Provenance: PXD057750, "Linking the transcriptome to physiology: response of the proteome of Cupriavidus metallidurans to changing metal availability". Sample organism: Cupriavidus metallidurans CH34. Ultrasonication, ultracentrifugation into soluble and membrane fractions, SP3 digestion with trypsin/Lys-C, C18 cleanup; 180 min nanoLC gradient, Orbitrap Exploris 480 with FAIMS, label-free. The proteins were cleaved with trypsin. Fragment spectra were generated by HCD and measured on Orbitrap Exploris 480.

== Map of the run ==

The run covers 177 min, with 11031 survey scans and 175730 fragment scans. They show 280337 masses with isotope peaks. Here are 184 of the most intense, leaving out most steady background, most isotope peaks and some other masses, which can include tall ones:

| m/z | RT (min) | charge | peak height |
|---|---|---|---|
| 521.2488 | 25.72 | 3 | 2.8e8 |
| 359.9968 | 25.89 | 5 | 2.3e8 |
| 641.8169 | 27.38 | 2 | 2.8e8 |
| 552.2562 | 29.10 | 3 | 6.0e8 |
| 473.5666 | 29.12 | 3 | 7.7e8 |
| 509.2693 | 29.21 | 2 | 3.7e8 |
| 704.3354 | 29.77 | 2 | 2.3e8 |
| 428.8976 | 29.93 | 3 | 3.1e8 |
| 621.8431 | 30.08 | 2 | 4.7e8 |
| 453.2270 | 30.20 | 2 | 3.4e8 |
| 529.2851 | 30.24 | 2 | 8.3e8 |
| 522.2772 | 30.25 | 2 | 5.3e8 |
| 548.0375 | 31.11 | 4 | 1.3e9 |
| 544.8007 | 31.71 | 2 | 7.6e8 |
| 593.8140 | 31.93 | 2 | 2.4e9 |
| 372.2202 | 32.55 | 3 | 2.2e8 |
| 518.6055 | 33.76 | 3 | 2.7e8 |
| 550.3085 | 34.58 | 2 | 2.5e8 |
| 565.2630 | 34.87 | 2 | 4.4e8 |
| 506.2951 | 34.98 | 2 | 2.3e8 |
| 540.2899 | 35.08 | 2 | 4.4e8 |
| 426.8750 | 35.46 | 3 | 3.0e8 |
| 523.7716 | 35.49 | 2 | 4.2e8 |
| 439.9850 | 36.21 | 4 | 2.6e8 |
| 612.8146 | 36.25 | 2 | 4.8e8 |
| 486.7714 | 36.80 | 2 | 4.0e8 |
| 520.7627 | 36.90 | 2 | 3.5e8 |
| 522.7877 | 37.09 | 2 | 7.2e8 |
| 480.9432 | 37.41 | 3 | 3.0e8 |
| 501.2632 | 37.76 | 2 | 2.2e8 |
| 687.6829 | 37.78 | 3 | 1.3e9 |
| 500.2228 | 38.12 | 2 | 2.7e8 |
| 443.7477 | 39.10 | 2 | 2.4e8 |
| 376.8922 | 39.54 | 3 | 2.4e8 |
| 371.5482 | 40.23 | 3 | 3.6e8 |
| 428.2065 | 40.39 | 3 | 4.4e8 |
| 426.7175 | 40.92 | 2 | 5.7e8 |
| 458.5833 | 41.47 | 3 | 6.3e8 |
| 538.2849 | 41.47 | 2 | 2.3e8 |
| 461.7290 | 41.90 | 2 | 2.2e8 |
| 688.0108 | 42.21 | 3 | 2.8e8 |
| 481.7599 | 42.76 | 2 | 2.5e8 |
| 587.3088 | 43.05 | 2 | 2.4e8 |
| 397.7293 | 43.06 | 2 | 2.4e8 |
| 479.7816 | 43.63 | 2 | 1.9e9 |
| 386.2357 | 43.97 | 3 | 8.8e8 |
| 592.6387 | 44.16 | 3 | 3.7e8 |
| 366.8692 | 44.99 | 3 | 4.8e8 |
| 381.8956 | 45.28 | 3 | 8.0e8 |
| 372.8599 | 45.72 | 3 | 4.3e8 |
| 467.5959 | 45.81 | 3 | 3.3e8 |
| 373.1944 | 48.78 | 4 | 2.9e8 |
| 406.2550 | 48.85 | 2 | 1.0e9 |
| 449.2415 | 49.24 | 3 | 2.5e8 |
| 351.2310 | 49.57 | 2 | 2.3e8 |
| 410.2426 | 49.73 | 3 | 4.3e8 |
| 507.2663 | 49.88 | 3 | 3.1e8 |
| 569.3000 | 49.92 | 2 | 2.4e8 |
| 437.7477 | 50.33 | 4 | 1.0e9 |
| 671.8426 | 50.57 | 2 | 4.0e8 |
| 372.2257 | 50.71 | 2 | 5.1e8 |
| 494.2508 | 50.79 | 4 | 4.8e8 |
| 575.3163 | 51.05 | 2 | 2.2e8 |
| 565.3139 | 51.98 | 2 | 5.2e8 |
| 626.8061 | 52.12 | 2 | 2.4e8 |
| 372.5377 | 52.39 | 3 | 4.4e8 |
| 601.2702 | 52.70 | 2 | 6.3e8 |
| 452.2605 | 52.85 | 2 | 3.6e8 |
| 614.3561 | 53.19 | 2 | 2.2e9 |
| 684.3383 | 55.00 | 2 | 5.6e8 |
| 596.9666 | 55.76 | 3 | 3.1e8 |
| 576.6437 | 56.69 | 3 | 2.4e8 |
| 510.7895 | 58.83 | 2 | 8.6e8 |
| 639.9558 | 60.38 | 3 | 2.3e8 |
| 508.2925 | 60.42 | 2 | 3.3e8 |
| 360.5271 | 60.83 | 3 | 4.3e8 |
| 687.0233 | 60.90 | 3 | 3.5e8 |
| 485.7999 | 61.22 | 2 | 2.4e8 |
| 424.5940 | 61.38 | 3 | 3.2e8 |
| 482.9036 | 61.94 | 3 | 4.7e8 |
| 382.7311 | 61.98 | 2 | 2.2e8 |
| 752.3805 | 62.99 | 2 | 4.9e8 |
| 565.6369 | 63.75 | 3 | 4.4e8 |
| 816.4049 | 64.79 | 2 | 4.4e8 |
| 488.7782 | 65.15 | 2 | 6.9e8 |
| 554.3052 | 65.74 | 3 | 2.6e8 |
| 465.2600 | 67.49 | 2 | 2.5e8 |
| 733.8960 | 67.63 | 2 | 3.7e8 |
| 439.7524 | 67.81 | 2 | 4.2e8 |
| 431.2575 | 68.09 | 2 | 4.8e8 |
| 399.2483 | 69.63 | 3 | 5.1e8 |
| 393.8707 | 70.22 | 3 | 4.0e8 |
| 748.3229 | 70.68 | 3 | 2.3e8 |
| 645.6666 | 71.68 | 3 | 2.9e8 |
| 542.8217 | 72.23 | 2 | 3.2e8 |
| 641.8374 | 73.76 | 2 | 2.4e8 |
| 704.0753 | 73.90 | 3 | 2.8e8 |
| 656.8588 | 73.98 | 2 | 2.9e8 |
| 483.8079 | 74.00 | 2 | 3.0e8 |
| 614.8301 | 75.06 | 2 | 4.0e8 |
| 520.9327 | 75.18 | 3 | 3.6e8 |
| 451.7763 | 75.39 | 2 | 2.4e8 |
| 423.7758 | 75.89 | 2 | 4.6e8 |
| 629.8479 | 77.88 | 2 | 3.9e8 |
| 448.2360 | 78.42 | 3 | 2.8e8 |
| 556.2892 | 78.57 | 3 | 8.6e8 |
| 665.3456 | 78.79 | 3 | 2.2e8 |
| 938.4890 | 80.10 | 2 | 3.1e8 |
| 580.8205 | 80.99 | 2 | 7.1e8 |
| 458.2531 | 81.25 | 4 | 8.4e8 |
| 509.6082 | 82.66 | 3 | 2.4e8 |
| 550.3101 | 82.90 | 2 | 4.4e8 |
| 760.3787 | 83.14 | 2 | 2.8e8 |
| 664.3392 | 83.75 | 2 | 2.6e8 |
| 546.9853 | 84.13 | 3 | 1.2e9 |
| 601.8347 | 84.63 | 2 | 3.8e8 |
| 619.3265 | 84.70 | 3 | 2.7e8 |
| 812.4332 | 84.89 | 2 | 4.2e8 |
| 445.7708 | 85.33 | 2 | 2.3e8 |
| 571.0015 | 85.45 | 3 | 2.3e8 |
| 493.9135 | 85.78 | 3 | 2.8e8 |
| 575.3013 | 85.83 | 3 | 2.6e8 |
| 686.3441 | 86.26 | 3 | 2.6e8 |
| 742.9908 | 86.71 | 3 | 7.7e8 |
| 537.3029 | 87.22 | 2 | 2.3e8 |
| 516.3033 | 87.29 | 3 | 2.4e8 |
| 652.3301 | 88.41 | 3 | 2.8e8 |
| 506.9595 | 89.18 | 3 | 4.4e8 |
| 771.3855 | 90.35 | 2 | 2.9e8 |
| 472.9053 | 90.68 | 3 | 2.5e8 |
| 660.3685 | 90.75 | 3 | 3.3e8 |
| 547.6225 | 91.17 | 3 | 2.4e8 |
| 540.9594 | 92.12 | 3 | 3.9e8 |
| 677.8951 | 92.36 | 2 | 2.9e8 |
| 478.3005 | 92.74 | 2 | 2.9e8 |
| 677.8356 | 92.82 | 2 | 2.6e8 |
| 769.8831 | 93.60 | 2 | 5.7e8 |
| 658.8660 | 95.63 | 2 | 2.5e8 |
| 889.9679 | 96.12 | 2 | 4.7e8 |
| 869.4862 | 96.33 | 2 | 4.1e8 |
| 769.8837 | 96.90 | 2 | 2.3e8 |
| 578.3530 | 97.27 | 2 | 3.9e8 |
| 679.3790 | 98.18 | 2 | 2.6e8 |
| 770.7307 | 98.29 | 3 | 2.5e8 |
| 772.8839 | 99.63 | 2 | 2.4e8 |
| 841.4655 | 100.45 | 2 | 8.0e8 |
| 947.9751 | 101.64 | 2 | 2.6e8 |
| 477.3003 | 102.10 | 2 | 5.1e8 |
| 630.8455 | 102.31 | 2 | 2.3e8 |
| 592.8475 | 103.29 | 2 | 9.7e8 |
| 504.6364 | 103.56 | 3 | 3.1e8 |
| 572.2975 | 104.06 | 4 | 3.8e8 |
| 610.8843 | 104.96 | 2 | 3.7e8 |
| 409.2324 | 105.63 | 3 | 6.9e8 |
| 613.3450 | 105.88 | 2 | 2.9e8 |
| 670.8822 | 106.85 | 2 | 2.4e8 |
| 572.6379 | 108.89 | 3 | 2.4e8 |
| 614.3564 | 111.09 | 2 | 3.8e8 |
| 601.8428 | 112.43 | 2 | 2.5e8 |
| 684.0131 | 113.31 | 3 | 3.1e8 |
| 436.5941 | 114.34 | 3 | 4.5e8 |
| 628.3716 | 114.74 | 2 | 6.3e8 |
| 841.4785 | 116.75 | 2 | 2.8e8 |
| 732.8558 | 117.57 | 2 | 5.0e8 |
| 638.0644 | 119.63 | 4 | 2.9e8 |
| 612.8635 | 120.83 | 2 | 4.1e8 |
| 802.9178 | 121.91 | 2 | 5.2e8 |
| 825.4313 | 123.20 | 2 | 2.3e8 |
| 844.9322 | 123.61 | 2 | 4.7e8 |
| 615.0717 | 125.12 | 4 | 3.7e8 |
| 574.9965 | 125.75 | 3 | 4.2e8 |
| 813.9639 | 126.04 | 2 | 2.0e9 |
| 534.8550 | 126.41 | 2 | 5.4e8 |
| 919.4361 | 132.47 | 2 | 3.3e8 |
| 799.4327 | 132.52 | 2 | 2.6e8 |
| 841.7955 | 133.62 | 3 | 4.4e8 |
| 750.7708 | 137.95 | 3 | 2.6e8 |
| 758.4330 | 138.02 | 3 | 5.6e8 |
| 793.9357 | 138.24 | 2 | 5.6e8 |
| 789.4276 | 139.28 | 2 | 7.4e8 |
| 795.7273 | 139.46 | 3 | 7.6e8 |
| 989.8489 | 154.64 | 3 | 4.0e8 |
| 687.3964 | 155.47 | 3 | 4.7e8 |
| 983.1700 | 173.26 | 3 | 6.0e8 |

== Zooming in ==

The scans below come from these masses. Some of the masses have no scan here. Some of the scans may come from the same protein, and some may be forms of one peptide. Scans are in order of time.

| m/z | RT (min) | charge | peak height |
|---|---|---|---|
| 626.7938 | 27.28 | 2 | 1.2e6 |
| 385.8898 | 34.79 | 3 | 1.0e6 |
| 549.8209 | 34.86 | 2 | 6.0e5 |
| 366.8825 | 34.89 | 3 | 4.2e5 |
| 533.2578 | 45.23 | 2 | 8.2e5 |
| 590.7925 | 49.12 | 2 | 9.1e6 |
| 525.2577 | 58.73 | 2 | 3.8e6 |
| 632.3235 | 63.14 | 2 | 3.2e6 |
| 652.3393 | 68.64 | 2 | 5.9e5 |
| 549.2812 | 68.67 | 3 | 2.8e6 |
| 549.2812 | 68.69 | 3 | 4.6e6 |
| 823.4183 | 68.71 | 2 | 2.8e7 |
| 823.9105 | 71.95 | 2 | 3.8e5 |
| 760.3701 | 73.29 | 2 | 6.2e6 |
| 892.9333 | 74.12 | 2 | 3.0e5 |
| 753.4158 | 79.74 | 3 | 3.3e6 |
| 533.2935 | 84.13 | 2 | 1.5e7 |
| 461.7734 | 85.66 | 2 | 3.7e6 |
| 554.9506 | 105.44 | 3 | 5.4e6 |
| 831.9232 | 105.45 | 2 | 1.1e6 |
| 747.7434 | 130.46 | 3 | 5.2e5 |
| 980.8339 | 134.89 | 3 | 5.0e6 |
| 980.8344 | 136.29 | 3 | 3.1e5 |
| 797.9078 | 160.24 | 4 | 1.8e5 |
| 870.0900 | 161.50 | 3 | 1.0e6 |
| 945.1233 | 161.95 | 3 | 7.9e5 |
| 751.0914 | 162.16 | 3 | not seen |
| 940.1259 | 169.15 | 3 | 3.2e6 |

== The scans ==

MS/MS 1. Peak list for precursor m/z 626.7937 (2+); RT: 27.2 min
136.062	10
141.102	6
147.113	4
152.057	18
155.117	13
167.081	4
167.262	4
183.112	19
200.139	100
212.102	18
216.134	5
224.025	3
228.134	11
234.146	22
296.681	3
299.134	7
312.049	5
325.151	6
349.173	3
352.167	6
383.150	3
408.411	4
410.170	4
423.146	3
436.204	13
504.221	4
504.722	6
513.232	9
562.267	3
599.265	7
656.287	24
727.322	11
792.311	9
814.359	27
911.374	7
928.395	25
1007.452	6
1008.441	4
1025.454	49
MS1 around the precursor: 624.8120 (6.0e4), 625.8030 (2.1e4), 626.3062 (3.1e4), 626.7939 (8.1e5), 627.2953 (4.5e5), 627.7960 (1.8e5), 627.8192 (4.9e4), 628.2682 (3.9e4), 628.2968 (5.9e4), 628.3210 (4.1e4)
Peak identities: a2 = 200.139; y10 = 1025.454; y8 = 814.359; y9 = 928.395; y6 = 656.287; y2 = 234.146; int PN = 212.102; y4 = 436.204; b2 = 228.134; y7 = 727.322; y10++ = 513.232; y9-NH3 = 911.374; int PNS = 299.134; y5 = 599.265; y10-NH3++ = 504.722; y10-H2O = 1007.452; y2-H2O = 216.134; y10-H2O++ = 504.221; y10-NH3 = 1008.441; y1 = 147.113; y3 = 349.173
Rank 1: NLPNSAGYSDSK
Certainty: firm

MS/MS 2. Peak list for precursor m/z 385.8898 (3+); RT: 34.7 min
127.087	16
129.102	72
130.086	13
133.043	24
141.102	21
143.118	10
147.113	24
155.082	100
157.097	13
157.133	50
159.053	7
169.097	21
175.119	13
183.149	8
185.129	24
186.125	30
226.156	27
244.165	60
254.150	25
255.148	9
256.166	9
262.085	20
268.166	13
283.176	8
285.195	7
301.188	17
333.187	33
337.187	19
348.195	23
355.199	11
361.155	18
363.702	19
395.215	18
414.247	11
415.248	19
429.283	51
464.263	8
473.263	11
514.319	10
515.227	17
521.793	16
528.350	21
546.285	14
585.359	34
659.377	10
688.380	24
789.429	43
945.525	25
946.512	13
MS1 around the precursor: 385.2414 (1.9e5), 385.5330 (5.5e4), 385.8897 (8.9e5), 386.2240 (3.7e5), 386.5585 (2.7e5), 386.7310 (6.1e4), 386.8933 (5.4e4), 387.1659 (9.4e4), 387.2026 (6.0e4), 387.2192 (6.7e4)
Peak identities: y1-H2O = 129.102; y2 = 244.165; y3 = 429.283; y6 = 789.429; y2-H2O = 226.156; int PGV = 254.150; y8 = 945.525; y5 = 688.380; y1 = 147.113; imm. C(cam) = 133.043; y9+++ = 348.195; y4 = 528.350; y6++ = 395.215; int VTC[Carbamidomethyl] = 361.155; int PGVTC[Carbamidomethyl] = 515.227; y9++ = 521.793; b3 = 268.166; y1-NH3 = 130.086; y8++ = 473.263; int PGVT = 355.199; y4-NH3++ = 256.166; a2 = 183.149; y8-H2O++ = 464.263
Rank 1: IPGVTC[Carbamidomethyl]VK[Carbamidomethyl]PK
Certainty: fair

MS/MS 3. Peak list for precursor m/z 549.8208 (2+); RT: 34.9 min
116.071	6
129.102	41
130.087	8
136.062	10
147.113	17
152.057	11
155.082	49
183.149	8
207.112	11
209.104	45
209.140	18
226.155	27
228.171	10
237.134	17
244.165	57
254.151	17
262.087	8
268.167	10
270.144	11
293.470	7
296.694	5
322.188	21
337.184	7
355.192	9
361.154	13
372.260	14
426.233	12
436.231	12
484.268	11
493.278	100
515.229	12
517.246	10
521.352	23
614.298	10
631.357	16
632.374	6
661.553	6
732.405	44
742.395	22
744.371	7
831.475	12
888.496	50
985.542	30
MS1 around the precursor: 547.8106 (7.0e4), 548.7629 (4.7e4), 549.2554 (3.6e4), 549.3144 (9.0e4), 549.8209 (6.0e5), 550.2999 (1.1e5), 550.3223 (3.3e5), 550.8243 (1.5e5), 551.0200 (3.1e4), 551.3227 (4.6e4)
Peak identities: y9++ = 493.278; y2 = 244.165; y8 = 888.496; int PG = 155.082; y6 = 732.405; y1-H2O = 129.102; y9 = 985.542; y2-H2O = 226.155; int PGV = 254.151; y1 = 147.113; y5 = 631.357; y3 = 372.260; int VTC[Carbamidomethyl] = 361.154; y7 = 831.475; int PGVTC[Carbamidomethyl] = 515.229; y9-H2O++ = 484.268; int VK = 228.171; int PGVTC[Carbamidomethyl]V = 614.298; b3 = 268.167; y1-NH3 = 130.087; int TC[Carbamidomethyl] = 262.087; a2 = 183.149
Rank 1: IPGVTC[Carbamidomethyl]VKPK
Certainty: firm

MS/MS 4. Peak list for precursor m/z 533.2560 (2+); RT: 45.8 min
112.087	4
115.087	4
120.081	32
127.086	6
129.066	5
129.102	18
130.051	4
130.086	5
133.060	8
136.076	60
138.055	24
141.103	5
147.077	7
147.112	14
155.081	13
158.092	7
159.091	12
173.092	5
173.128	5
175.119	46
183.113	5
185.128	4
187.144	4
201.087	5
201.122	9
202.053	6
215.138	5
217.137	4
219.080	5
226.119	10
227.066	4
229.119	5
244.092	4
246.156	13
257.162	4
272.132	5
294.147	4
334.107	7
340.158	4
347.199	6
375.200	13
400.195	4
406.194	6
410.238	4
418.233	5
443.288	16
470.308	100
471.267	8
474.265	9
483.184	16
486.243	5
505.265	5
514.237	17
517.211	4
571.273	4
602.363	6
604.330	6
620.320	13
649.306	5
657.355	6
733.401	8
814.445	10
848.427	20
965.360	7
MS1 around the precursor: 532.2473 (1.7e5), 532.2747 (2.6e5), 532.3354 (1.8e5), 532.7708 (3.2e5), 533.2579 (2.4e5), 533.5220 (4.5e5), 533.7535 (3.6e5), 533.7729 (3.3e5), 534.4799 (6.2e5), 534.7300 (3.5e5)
Peak identities: y1-H2O = 129.102; y1 = 147.112; imm. W = 159.091; y4 = 406.194; y6 = 604.330; y1-NH3 = 130.086; b2 = 129.066; y5 = 505.265
Rank 1: AGWM[Oxidation]VVSGDK
Certainty: good

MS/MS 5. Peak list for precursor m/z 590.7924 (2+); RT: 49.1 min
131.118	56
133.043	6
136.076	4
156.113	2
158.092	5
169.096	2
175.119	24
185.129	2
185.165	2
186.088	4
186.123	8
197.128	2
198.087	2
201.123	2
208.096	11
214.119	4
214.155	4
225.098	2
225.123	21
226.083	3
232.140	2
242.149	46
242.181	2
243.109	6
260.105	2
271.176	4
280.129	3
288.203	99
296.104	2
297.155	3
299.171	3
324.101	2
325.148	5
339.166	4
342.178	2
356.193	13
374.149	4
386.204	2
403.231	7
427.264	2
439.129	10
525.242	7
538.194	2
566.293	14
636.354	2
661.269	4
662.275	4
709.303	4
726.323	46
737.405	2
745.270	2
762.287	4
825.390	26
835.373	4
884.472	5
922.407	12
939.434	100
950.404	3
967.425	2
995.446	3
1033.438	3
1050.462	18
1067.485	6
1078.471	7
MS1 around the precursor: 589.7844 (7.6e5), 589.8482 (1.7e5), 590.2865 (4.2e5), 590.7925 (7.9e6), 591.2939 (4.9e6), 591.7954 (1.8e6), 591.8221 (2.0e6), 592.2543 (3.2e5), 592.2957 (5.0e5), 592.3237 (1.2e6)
Peak identities: y7 = 939.434; y2 = 288.203; y5 = 726.323; b2 = 242.149; y6 = 825.390; y1 = 175.119; b2-NH3 = 225.123; y8-NH3 = 1050.462; y4 = 566.293; b3 = 356.193; y7-NH3 = 922.407; int C[Carbamidomethyl]YD = 439.129; int NV-CO = 186.123; y3 = 403.231; y8-H2O++ = 525.242; imm. C(cam) = 133.043; y8 = 1067.485; int QN = 243.109; y1-NH3 = 158.092; imm. Y = 136.076; y5-NH3 = 709.303; y2-NH3 = 271.176; b3-NH3 = 339.166; int NVC[Carbamidomethyl] = 374.149; a2 = 214.155; int NV = 214.119; int QNV = 342.178; y3-NH3 = 386.204; int VC[Carbamidomethyl] = 260.105; int C[Carbamidomethyl]Y = 324.101; int VC[Carbamidomethyl]YD = 538.194; int C[Carbamidomethyl]Y-CO = 296.104
Rank 1: LQNVC[Carbamidomethyl]YDIR
Certainty: firm

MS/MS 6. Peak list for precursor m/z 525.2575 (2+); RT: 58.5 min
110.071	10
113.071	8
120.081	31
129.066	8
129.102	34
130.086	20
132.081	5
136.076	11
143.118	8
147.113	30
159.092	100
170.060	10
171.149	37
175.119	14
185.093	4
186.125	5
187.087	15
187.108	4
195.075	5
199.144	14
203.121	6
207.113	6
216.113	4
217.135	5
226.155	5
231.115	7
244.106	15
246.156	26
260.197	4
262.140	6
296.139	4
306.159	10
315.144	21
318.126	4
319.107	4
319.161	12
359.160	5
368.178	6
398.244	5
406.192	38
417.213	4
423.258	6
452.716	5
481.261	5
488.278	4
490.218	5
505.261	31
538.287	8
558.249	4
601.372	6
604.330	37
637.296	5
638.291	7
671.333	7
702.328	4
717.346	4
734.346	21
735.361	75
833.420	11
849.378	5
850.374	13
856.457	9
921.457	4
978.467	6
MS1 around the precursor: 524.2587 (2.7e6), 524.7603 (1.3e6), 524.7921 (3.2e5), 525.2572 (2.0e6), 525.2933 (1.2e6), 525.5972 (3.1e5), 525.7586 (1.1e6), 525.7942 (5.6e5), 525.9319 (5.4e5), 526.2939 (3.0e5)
Against scan 4, the neutral mass is about 16.00 Da lighter. The peaks in common include scan 4's b2, y1, y4, y5 and y6.
Peak identities: imm. W = 159.092; y4 = 406.192; y6 = 604.330; int VV-CO = 171.149; y1-H2O = 129.102; y5 = 505.261; y1 = 147.113; b3 = 315.144; y1-NH3 = 130.086; int GW = 244.106; int VV = 199.144; y3 = 319.161; b2 = 129.066; int MV = 231.115; y2 = 262.140; y9 = 978.467; int MV-CO = 203.121; y8-NH3++ = 452.716; int VS = 187.108; int GW-CO = 216.113; int MVVS = 417.213; int WM = 318.126; y8 = 921.457
Rank 1: AGWMVVSGDK
Certainty: firm

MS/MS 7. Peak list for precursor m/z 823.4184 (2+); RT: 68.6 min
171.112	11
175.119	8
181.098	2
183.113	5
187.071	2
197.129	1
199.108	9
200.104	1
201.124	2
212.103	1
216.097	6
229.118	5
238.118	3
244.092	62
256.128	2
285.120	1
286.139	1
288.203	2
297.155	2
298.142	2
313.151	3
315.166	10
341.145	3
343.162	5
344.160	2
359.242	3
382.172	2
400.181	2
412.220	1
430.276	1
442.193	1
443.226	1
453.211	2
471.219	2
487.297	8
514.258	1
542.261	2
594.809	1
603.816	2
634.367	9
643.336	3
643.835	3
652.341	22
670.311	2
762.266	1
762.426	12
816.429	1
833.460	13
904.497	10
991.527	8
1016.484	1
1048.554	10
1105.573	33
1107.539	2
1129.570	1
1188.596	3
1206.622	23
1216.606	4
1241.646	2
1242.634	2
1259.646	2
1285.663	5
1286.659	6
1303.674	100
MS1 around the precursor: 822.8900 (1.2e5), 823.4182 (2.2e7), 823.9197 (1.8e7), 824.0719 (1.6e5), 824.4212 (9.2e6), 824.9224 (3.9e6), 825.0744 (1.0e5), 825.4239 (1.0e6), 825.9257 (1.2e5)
Peak identities: y14 = 1303.674; b3 = 244.092; y12 = 1105.573; y13 = 1206.622; y14++ = 652.341; y8 = 833.460; y7 = 762.426; int PT-CO = 171.112; a4 = 315.166; y9 = 904.497; y11 = 1048.554; y6 = 634.367; int PT = 199.108; y1 = 175.119; y10 = 991.527; y5 = 487.297; a3 = 216.097; y14-NH3 = 1286.659; b4 = 343.162; int EV = 229.118; y14-H2O = 1285.663; int PTGG = 313.151; y3 = 359.242; y14-H2O++ iso1 = 643.835; y14-H2O++ = 643.336; int PTG-H2O = 238.118; int PTGGS = 400.181; int PT-H2O = 181.098; int PTGGSA = 471.219; int PTG = 256.128; int GE = 187.071; y13++ = 603.816; int EV-CO = 201.124; y2 = 288.203; int AQ = 200.104; y13-H2O++ = 594.809; y4 = 430.276; y8-NH3 = 816.429; int GEV = 286.139; int VP = 197.129
Rank 1: GGEVPTGGSAAQFGAAIR
Certainty: firm

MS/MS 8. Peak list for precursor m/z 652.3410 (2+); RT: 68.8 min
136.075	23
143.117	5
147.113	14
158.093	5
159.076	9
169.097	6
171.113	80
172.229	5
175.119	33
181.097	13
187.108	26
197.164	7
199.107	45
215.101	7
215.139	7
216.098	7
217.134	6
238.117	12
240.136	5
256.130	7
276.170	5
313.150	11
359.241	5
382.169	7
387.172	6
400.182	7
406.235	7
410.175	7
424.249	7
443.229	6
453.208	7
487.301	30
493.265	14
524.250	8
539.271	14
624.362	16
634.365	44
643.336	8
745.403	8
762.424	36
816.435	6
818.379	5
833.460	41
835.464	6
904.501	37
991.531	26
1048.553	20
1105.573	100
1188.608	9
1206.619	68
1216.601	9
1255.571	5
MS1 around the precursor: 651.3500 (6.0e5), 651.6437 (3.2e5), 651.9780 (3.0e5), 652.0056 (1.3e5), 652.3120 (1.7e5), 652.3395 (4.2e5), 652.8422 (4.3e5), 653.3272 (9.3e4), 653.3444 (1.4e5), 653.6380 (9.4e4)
Against scan 7, the neutral mass is about 342.15 Da lighter. The peaks in common include that scan's y6, y7, y8, y9, y10, y11, y12 and y13.
Peak identities: y12 = 1105.573; a2 = 171.113; y13 = 1206.619; b2 = 199.107; y6 = 634.365; y8 = 833.460; y9 = 904.501; y7 = 762.424; y1 = 175.119; y5 = 487.301; y10 = 991.531; y11 = 1048.553; b2-H2O = 181.097; b3-H2O = 238.117; b4 = 313.150; y13-H2O = 1188.608; int TG = 159.076; b7-H2O = 524.250; y7-NH3 = 745.403; precursor-H2O++ = 643.336; b6-H2O = 453.208; b3 = 256.130; int TGG = 216.098; b5-H2O = 382.169; b5 = 400.182; y8-NH3 = 816.435; y3 = 359.241; y1-NH3 = 158.093
Rank 1: PTGGSAAQFGAAIR
Certainty: firm

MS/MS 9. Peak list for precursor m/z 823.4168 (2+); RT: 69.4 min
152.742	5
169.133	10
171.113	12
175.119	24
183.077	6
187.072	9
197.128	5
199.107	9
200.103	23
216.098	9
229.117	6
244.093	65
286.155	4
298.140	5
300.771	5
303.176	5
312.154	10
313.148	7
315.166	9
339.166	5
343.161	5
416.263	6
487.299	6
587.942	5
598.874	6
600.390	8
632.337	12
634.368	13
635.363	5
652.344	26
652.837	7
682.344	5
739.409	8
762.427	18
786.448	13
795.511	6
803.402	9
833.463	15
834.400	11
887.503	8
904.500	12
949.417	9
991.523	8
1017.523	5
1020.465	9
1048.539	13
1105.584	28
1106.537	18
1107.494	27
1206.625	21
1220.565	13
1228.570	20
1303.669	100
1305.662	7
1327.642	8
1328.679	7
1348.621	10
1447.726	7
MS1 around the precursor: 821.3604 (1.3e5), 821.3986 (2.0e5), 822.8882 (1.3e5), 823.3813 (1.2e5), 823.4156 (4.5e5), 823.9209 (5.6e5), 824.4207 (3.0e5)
Same precursor as scan 7. Recurring here: that scan's y7, y8, y9, y10, y12, y13, y14 and y14++.
Peak identities: y14 = 1303.669; b3 = 244.093; y12 = 1105.584; y14++ = 652.344; y1 = 175.119; int AQ = 200.103; y13 = 1206.625; y7 = 762.427; y8 = 833.463; y6 = 634.368; int PT-CO = 171.113; y9 = 904.500; int VP-CO = 169.133; a3 = 216.098; int PT = 199.107; int GE = 187.072; a4 = 315.166; y10 = 991.523; int PTGG = 313.148; y5 = 487.299; int EV = 229.117; int VP = 197.128; b4 = 343.161
Rank 1: GGEVPTGGSAAQFGAAIR
Certainty: firm

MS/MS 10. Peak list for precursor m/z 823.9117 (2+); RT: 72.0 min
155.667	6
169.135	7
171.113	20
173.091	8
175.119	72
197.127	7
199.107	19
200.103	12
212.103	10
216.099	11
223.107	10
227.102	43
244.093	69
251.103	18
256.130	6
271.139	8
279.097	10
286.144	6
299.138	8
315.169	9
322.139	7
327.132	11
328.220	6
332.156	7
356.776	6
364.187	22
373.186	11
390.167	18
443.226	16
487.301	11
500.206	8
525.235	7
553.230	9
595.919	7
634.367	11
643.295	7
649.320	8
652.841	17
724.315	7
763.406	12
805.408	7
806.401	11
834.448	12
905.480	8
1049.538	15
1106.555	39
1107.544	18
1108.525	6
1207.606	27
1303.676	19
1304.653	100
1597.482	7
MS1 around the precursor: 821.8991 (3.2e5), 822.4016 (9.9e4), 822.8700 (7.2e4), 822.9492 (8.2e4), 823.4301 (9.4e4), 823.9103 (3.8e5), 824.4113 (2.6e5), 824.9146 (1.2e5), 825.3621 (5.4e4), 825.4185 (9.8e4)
Compared with scan 7, this peptide measures about 0.99 Da heavier. The peaks in common include scan 7's b3, y1, y5 and y6. Shifted by that mass: scan 7's y7 to 763.406, y8 to 834.448, y9 to 905.480, y11 to 1049.538, y12 to 1106.555.
Peak identities: y14 = 1304.653; y1 = 175.119; b3 = 244.093; y12 = 1106.555; y13 = 1207.606; int PT-CO = 171.113; int PT = 199.107; y14++ = 652.841; y11 = 1049.538; y8 = 834.448; y7 = 763.406; int GAA = 200.103; a3 = 216.099; y6 = 634.367; y5 = 487.301; y9 = 905.480; int VP-CO = 169.135; int VP = 197.127; b9-H2O = 724.315; int PTG = 256.130
Rank 1: GGEVPTGGSAAQ[Deamidated]FGAAIR
Certainty: firm

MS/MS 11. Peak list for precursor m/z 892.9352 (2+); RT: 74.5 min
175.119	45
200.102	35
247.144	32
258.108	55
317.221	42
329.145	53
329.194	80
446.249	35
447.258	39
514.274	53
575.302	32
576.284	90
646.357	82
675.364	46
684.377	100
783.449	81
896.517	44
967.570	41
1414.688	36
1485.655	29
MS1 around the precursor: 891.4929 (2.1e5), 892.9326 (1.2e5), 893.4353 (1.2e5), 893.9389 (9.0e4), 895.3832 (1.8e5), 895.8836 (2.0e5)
Peak identities: y7 = 684.377; y8 = 783.449; y3 = 329.194; int GEA = 258.108; y5 = 514.274; y1 = 175.119; y9 = 896.517; y10 = 967.570; y14 = 1414.688
Rank 1: LGEAGC[Carbamidomethyl]DDALVGIGQPGR
Certainty: good

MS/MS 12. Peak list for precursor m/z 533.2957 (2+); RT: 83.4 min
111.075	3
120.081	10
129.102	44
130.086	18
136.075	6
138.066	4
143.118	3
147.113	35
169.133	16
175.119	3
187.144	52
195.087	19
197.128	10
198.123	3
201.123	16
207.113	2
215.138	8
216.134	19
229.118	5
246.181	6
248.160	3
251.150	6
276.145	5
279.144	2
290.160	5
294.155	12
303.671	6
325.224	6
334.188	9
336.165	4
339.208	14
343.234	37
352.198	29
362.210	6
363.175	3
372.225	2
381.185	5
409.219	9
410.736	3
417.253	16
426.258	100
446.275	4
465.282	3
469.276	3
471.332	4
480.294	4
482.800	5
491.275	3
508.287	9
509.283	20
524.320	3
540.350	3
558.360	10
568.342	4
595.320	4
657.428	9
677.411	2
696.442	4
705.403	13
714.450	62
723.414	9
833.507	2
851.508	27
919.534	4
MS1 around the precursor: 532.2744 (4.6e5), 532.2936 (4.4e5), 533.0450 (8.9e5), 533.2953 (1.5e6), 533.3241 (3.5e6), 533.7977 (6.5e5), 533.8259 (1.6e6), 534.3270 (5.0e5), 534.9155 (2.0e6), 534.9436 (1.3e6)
Peak identities: y1-H2O = 129.102; y3-H2O = 343.234; y1 = 147.113; y1-NH3 = 130.086; a2 = 201.123; imm. Y = 136.075; b2 = 229.118; y2 = 248.160
Rank 1: DLAYELITK
Certainty: good

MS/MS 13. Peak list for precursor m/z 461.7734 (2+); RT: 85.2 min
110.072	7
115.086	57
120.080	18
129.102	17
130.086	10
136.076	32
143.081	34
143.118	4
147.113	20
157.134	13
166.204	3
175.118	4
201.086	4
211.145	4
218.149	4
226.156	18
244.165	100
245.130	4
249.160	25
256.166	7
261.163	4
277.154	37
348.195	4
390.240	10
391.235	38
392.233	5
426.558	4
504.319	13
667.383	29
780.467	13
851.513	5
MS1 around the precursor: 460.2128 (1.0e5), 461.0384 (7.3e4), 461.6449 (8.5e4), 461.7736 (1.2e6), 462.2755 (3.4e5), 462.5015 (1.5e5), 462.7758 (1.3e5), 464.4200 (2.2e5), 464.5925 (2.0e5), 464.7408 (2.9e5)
Peak identities: y2 = 244.165; a2 = 115.086; y3 = 391.235; int LY = 277.154; b2 = 143.081; imm. Y = 136.076; y5 = 667.383; int LY-CO = 249.160; y1 = 147.113; y2-H2O = 226.156; imm. F = 120.080; y1-H2O = 129.102; y4 = 504.319; y6 = 780.467; y1-NH3 = 130.086; int LYL = 390.240; b3 = 256.166; int ALY = 348.195; int FP = 245.130
Rank 1: AALYLFPK
Certainty: firm

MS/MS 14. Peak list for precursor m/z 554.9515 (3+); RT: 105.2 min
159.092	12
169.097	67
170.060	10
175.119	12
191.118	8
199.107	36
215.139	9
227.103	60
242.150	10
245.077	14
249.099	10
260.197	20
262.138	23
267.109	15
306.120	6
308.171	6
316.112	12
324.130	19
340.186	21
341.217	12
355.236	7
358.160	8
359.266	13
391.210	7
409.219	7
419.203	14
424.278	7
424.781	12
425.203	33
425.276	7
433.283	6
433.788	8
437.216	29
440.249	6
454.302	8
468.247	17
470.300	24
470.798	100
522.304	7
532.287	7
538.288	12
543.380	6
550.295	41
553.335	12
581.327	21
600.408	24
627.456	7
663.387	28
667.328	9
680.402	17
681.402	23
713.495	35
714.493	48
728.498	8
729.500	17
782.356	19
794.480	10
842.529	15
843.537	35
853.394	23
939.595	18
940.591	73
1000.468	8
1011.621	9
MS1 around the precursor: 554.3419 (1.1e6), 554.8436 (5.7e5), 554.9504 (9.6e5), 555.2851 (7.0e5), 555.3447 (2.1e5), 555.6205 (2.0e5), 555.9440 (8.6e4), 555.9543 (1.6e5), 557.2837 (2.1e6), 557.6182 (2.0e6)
Peak identities: b5 = 550.295; y3 = 425.203; b4 = 437.216; b6 = 663.387; y7 = 853.394; y2 = 262.138; y6 = 782.356; b3 = 324.130; b2 = 267.109; b4-H2O = 419.203; y4 = 538.288; int ADE = 316.112; b2-H2O = 249.099; y5 = 667.328; y8 = 1000.468; int DEI = 358.160; a4 = 409.219; b5-H2O = 532.287; a5 = 522.304; b3-H2O = 306.120; int HGL = 308.171
Rank 1: EHGLIIFADEIYDK
Certainty: firm

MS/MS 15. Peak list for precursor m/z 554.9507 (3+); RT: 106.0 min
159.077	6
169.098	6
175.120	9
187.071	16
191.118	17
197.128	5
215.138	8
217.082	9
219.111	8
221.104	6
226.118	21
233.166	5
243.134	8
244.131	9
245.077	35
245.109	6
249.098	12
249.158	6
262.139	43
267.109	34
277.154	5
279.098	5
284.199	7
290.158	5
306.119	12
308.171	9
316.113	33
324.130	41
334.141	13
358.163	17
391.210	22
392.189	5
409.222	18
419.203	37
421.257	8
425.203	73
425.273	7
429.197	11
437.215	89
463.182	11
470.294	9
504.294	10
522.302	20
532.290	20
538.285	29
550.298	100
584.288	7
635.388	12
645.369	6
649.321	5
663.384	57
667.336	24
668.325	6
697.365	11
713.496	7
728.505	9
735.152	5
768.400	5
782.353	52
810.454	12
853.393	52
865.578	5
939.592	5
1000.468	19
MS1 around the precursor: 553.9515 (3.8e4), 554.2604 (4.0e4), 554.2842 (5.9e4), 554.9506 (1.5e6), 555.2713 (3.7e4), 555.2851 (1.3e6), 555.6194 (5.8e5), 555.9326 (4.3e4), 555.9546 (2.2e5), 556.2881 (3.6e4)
Same precursor as scan 14. Recurring here: that scan's b6, y2, y3, y4, y5, y6, y7 and y8.
Peak identities: b5 = 550.298; b4 = 437.215; y3 = 425.203; b6 = 663.384; y7 = 853.393; y6 = 782.353; y2 = 262.139; b3 = 324.130; b4-H2O = 419.203; int DE = 245.077; b2 = 267.109; int ADE = 316.113; y4 = 538.285; y5 = 667.336; a5 = 522.302; b5-H2O = 532.290; y8 = 1000.468; a4 = 409.222; int DEI = 358.163; int AD = 187.071; int FAD = 334.141; b2-H2O = 249.098; b3-H2O = 306.119; a6 = 635.388; b7 = 810.454; int FADE = 463.182; int ADEI = 429.197; int DE-CO = 217.082; y2-H2O = 244.131; int HGL = 308.171; int EI-CO = 215.138; b4++ = 219.111; int EI = 243.134; int HGLI = 421.257; int GLI = 284.199; int AD-CO = 159.077; y2-NH3 = 245.109; int IY-CO = 249.158; b6-H2O = 645.369; int YD = 279.098; int IY = 277.154; y5-H2O = 649.321
Rank 1: EHGLIIFADEIYDK
Certainty: firm

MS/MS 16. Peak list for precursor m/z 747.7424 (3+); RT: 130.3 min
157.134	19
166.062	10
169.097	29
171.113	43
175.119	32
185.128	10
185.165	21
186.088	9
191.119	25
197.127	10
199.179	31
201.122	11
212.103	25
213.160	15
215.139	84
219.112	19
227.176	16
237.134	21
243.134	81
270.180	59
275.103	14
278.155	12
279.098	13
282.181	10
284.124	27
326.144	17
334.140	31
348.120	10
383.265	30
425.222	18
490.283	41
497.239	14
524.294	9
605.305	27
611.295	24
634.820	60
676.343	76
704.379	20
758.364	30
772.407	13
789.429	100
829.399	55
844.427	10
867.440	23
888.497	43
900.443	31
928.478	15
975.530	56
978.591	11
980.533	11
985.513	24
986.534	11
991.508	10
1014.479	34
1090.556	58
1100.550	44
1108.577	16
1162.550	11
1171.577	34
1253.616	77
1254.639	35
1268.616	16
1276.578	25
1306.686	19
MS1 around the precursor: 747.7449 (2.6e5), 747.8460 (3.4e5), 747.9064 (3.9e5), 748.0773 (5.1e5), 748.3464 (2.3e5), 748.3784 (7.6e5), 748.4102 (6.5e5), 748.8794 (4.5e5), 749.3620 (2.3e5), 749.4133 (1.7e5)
Peak identities: b3 = 270.180; b2 = 171.113; b4 = 383.265; y7 = 867.440; y6 = 704.379; y12 = 1306.686; y7-H2O++ = 425.222; y10 = 1108.577; y18++ = 986.534; y8 = 980.533
Rank 1: GIVIINPNNPTGALYSDELLK
Certainty: good
Likely interfering peptide: LEYDSVLADMLAR (2+), giving y1 = 175.119; b2 = 243.134; y4 = 490.283; y5 = 605.305; y6 = 676.343; y7 = 789.429; y8 = 888.497; y9 = 975.530; y10 = 1090.556; y11 = 1253.616

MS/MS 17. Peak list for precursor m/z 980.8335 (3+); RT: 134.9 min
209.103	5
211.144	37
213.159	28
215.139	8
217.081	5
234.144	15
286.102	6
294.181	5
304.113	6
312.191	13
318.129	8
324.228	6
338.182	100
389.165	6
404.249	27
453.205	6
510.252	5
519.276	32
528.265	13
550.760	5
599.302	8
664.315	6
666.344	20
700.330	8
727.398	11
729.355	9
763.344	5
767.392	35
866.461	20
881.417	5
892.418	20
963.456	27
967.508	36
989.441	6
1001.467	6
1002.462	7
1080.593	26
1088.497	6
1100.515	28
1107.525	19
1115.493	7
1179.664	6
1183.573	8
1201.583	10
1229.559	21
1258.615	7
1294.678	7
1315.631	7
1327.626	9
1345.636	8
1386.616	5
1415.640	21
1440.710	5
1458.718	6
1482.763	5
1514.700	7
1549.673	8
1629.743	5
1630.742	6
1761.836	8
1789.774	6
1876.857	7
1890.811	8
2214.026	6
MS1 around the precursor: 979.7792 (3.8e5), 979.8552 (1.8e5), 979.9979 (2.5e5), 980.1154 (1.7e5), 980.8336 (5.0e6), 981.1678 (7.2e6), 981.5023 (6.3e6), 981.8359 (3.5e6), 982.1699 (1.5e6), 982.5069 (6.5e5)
Peak identities: y9 = 967.508; y7 = 767.392; y5 = 519.276; b2 = 213.159; y4 = 404.249; y10 = 1080.593; y6 = 666.344; y8 = 866.461; y2 = 234.144; b11 = 1201.583; b13-H2O = 1327.626; b13 = 1345.636; b11-H2O = 1183.573; int LT = 215.139; b17 = 1761.836; y12 = 1294.678; b9 iso1 = 1002.462; b12 = 1258.615; int STD = 304.113; b14 = 1458.718; b10 = 1088.497; int STD-H2O = 286.102; y11 = 1179.664; b9 = 1001.467; b13-H2O++ = 664.315; int TD = 217.081; b14-H2O = 1440.710; y14 = 1482.763; b17++ = 881.417
Rank 1: VLYDGNTHTSIGSLSTDVLTVTFN[Deamidated]GLSK
Certainty: firm

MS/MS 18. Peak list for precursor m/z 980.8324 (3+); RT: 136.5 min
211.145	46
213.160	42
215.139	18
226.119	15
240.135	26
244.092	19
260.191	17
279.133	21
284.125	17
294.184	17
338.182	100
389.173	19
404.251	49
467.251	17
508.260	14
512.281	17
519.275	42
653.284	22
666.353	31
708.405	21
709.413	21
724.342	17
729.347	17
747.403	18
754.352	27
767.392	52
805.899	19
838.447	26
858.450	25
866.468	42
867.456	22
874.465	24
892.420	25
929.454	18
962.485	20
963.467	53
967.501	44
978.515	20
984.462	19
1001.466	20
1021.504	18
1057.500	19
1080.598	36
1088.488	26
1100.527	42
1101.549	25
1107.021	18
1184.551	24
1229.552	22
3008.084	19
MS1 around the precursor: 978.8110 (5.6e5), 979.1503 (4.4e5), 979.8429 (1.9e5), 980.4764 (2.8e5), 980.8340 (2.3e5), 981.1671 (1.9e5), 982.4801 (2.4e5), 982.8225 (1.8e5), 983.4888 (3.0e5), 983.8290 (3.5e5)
Same precursor as scan 17, but 2 min later. Shared peaks include scan 17's b10, y4, y5, y6, y7, y8, y9 and y10.
Peak identities: y7 = 767.392; y4 = 404.251; y9 = 967.501; b2 = 213.160; y5 = 519.275; y8 = 866.468; y10 = 1080.598; y6 = 666.353; b10 = 1088.488; b11-NH3 = 1184.551; b9 = 1001.466; b9-NH3 = 984.462
Rank 1: VLYDGNTHTSIGSLSTDVLTVTFN[Deamidated]GLSK
Certainty: good

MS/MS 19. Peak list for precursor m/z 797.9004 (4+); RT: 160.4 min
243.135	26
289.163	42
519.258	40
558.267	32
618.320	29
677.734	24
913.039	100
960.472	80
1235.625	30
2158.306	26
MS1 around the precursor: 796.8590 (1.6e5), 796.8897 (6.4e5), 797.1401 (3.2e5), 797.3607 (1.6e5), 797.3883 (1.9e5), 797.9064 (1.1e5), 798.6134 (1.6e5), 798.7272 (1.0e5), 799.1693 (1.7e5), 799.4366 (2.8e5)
Peak identities: y9 = 960.472; y3 = 289.163; y5 = 519.258; b5 = 558.267; y6 = 618.320
Rank 1: LC[Carbamidomethyl]ANVPGQWAIQTALGGYQSINDLVTEGGR
Certainty: tentative

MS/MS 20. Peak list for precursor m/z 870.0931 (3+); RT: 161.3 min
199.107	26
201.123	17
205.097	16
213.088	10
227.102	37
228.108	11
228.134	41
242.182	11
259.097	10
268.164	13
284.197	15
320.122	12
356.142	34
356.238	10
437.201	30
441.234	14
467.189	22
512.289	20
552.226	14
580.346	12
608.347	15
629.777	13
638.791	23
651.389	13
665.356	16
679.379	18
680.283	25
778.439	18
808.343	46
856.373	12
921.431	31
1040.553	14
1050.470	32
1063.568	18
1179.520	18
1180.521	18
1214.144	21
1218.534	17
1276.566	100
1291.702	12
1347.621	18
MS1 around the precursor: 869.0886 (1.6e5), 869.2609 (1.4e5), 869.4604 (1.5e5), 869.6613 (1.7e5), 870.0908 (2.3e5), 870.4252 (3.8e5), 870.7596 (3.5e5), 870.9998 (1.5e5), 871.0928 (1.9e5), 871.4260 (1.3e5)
Peak identities: y10 = 1276.566; y6 = 808.343; b2 = 228.134; int PE = 227.102; y8 = 1050.470; y7 = 921.431; y3 = 437.201; int PE-CO = 199.107; y5 = 680.283; y10++ = 638.791; b5 = 512.289; y9 iso1 = 1180.521; y9 = 1179.520; b7-NH3 = 679.379; b8-NH3 = 778.439; int FG = 205.097; b6-NH3 = 608.347; int LAV = 284.197; y4 = 552.226; y10-H2O++ = 629.777; int GFD = 320.122; int PE iso1 = 228.108
Rank 1: LNIGNLAVFGFDAPEEIQQDMMR
Certainty: firm

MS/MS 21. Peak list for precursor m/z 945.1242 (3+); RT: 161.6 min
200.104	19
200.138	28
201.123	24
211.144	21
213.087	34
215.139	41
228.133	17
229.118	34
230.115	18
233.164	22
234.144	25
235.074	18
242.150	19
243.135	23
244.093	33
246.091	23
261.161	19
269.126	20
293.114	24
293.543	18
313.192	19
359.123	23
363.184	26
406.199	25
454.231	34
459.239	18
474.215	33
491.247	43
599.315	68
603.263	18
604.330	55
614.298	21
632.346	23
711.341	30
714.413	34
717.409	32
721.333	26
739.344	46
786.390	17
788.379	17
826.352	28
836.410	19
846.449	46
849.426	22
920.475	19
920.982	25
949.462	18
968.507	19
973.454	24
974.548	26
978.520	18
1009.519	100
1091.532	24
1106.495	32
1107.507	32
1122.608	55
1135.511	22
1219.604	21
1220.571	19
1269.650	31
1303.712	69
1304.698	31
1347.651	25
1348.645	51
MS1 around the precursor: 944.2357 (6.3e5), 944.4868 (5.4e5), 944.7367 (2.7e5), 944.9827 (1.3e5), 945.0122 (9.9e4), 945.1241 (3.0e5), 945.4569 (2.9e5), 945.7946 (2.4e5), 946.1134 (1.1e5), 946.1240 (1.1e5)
Peak identities: y8 = 1009.519; y5 = 604.330; y9 = 1122.608; b6 = 739.344; y7 = 846.449; y4 = 491.247; int PIQD = 454.231; b2 = 229.118; y4-NH3 = 474.215; y6 = 717.409; y10 = 1269.650; a6 = 711.341; b6-H2O = 721.333; y3 = 363.184; y2 = 234.144; int IYE = 406.199; a2 = 201.123; b8 = 949.462
Rank 1: LDLSM[Oxidation]YPIQDDQEFIYELLQESK
Certainty: firm

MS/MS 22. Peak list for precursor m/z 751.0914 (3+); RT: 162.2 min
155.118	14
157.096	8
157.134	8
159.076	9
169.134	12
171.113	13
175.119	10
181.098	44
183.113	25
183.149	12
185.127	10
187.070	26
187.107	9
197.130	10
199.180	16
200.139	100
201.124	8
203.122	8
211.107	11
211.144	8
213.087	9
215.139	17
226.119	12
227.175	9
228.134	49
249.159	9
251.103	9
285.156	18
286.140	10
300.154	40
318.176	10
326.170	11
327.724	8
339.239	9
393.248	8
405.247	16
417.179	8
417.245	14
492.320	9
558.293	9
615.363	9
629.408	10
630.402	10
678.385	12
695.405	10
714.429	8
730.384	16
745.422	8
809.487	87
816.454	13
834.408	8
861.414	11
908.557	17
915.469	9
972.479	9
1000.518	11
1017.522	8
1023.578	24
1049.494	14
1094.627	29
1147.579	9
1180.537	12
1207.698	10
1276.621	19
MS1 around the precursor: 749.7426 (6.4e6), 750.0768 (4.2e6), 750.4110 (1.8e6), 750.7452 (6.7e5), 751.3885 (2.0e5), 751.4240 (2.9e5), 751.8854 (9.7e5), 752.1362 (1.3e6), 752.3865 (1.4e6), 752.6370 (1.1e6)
Peak identities: a2 = 199.180; y8 = 816.454; y1 = 175.119; y6 = 630.402; b2 = 227.175; y7 = 745.422
Rank 1: LIEVAPDLVGLTDVADIVGVSR
Certainty: tentative

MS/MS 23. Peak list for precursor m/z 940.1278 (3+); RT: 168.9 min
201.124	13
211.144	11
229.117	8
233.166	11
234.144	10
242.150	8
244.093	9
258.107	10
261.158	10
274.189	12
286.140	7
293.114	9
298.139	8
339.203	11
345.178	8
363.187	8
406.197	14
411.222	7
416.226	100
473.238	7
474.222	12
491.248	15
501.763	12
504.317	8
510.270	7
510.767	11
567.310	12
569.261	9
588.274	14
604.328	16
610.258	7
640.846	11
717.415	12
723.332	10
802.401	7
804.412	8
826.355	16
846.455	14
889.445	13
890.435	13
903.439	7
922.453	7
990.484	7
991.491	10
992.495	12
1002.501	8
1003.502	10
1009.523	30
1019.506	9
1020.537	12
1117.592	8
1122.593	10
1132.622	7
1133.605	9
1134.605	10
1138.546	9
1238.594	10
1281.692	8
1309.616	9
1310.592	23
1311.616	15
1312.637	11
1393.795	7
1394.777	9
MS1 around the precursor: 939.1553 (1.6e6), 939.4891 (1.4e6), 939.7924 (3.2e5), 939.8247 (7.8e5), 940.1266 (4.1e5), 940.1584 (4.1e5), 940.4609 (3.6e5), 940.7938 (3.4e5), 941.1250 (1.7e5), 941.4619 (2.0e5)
Peak identities: y8 = 1009.523; y5 = 604.328; y4 = 491.248; int IYE = 406.197; y7 = 846.455; a2 = 201.124; y4-NH3 = 474.222; y8-NH3 = 992.495; y6 = 717.415; int PIQ = 339.203; y9 = 1122.593; y20++ = 1238.594; b6 = 723.332; y2 = 234.144; y8-H2O = 991.491; b2 = 229.117; y3-H2O = 345.178; y3 = 363.187; y16-H2O++ = 990.484; y4-H2O = 473.238; b4-H2O = 411.222
Rank 1: LDLSMYPIQDDQEFIYELLQESK via the M+1 peak
Certainty: firm

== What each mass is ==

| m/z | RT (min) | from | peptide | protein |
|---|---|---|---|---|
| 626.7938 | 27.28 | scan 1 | NLPNSAGYSDSK | aatA |
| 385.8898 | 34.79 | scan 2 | IPGVTC[Carbamidomethyl]VK[Carbamidomethyl]PK (uncertain) | aatA, if the peptide is right |
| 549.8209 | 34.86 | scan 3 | IPGVTC[Carbamidomethyl]VKPK | aatA |
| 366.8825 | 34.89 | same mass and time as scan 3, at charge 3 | IPGVTC[Carbamidomethyl]VKPK | aatA |
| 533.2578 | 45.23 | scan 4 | AGWM[Oxidation]VVSGDK | aatA |
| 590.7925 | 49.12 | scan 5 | LQNVC[Carbamidomethyl]YDIR | aatA |
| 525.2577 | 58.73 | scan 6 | AGWMVVSGDK | aatA |
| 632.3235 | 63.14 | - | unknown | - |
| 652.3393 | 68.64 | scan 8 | PTGGSAAQFGAAIR | bug |
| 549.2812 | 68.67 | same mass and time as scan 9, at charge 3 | GGEVPTGGSAAQFGAAIR | bug |
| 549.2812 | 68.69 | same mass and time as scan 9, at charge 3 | GGEVPTGGSAAQFGAAIR | bug |
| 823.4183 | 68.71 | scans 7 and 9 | GGEVPTGGSAAQFGAAIR | bug |
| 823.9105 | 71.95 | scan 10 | GGEVPTGGSAAQ[Deamidated]FGAAIR | bug |
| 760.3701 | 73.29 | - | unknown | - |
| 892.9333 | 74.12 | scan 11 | LGEAGC[Carbamidomethyl]DDALVGIGQPGR | DNA-binding protein (Q1LNC6) |
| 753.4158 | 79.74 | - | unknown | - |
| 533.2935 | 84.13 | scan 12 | DLAYELITK | aatA |
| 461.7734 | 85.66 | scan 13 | AALYLFPK | aatA |
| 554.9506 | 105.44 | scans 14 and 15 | EHGLIIFADEIYDK | aatA |
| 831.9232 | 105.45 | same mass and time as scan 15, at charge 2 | EHGLIIFADEIYDK | aatA |
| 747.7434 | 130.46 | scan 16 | GIVIINPNNPTGALYSDELLK | aatA |
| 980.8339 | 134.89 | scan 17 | VLYDGNTHTSIGSLSTDVLTVTFN[Deamidated]GLSK | aatA |
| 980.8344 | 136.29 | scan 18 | VLYDGNTHTSIGSLSTDVLTVTFN[Deamidated]GLSK | aatA |
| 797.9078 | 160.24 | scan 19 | LC[Carbamidomethyl]ANVPGQWAIQTALGGYQSINDLVTEGGR (uncertain) | aatA, if the peptide is right |
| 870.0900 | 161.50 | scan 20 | LNIGNLAVFGFDAPEEIQQDMMR | aatA |
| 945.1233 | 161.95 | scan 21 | LDLSM[Oxidation]YPIQDDQEFIYELLQESK | aatA |
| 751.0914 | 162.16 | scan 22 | LIEVAPDLVGLTDVADIVGVSR (uncertain) | DNA-binding protein (Q1LNC6), if the peptide is right |
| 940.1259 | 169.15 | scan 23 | LDLSMYPIQDDQEFIYELLQESK via the M+1 peak | aatA |

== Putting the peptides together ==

- Scans 1, 3, 4, 5, 6, 12, 13, 14, 15, 16, 17, 18, 20, 21 and 23: 11 peptides of alanine transaminase (aatA, Q1LLY0). These scans cover residues 54-62, 82-116, 215-235, 243-284, 293-302 and 355-404 of its 453 residues. Scans 2 and 19 may belong here too.
- Scans 7, 8, 9 and 10: 2 peptides of Extra-cytoplasmic Solute Receptor (bug, Q1LSG4). These scans cover residues 328-345 of its 363 residues.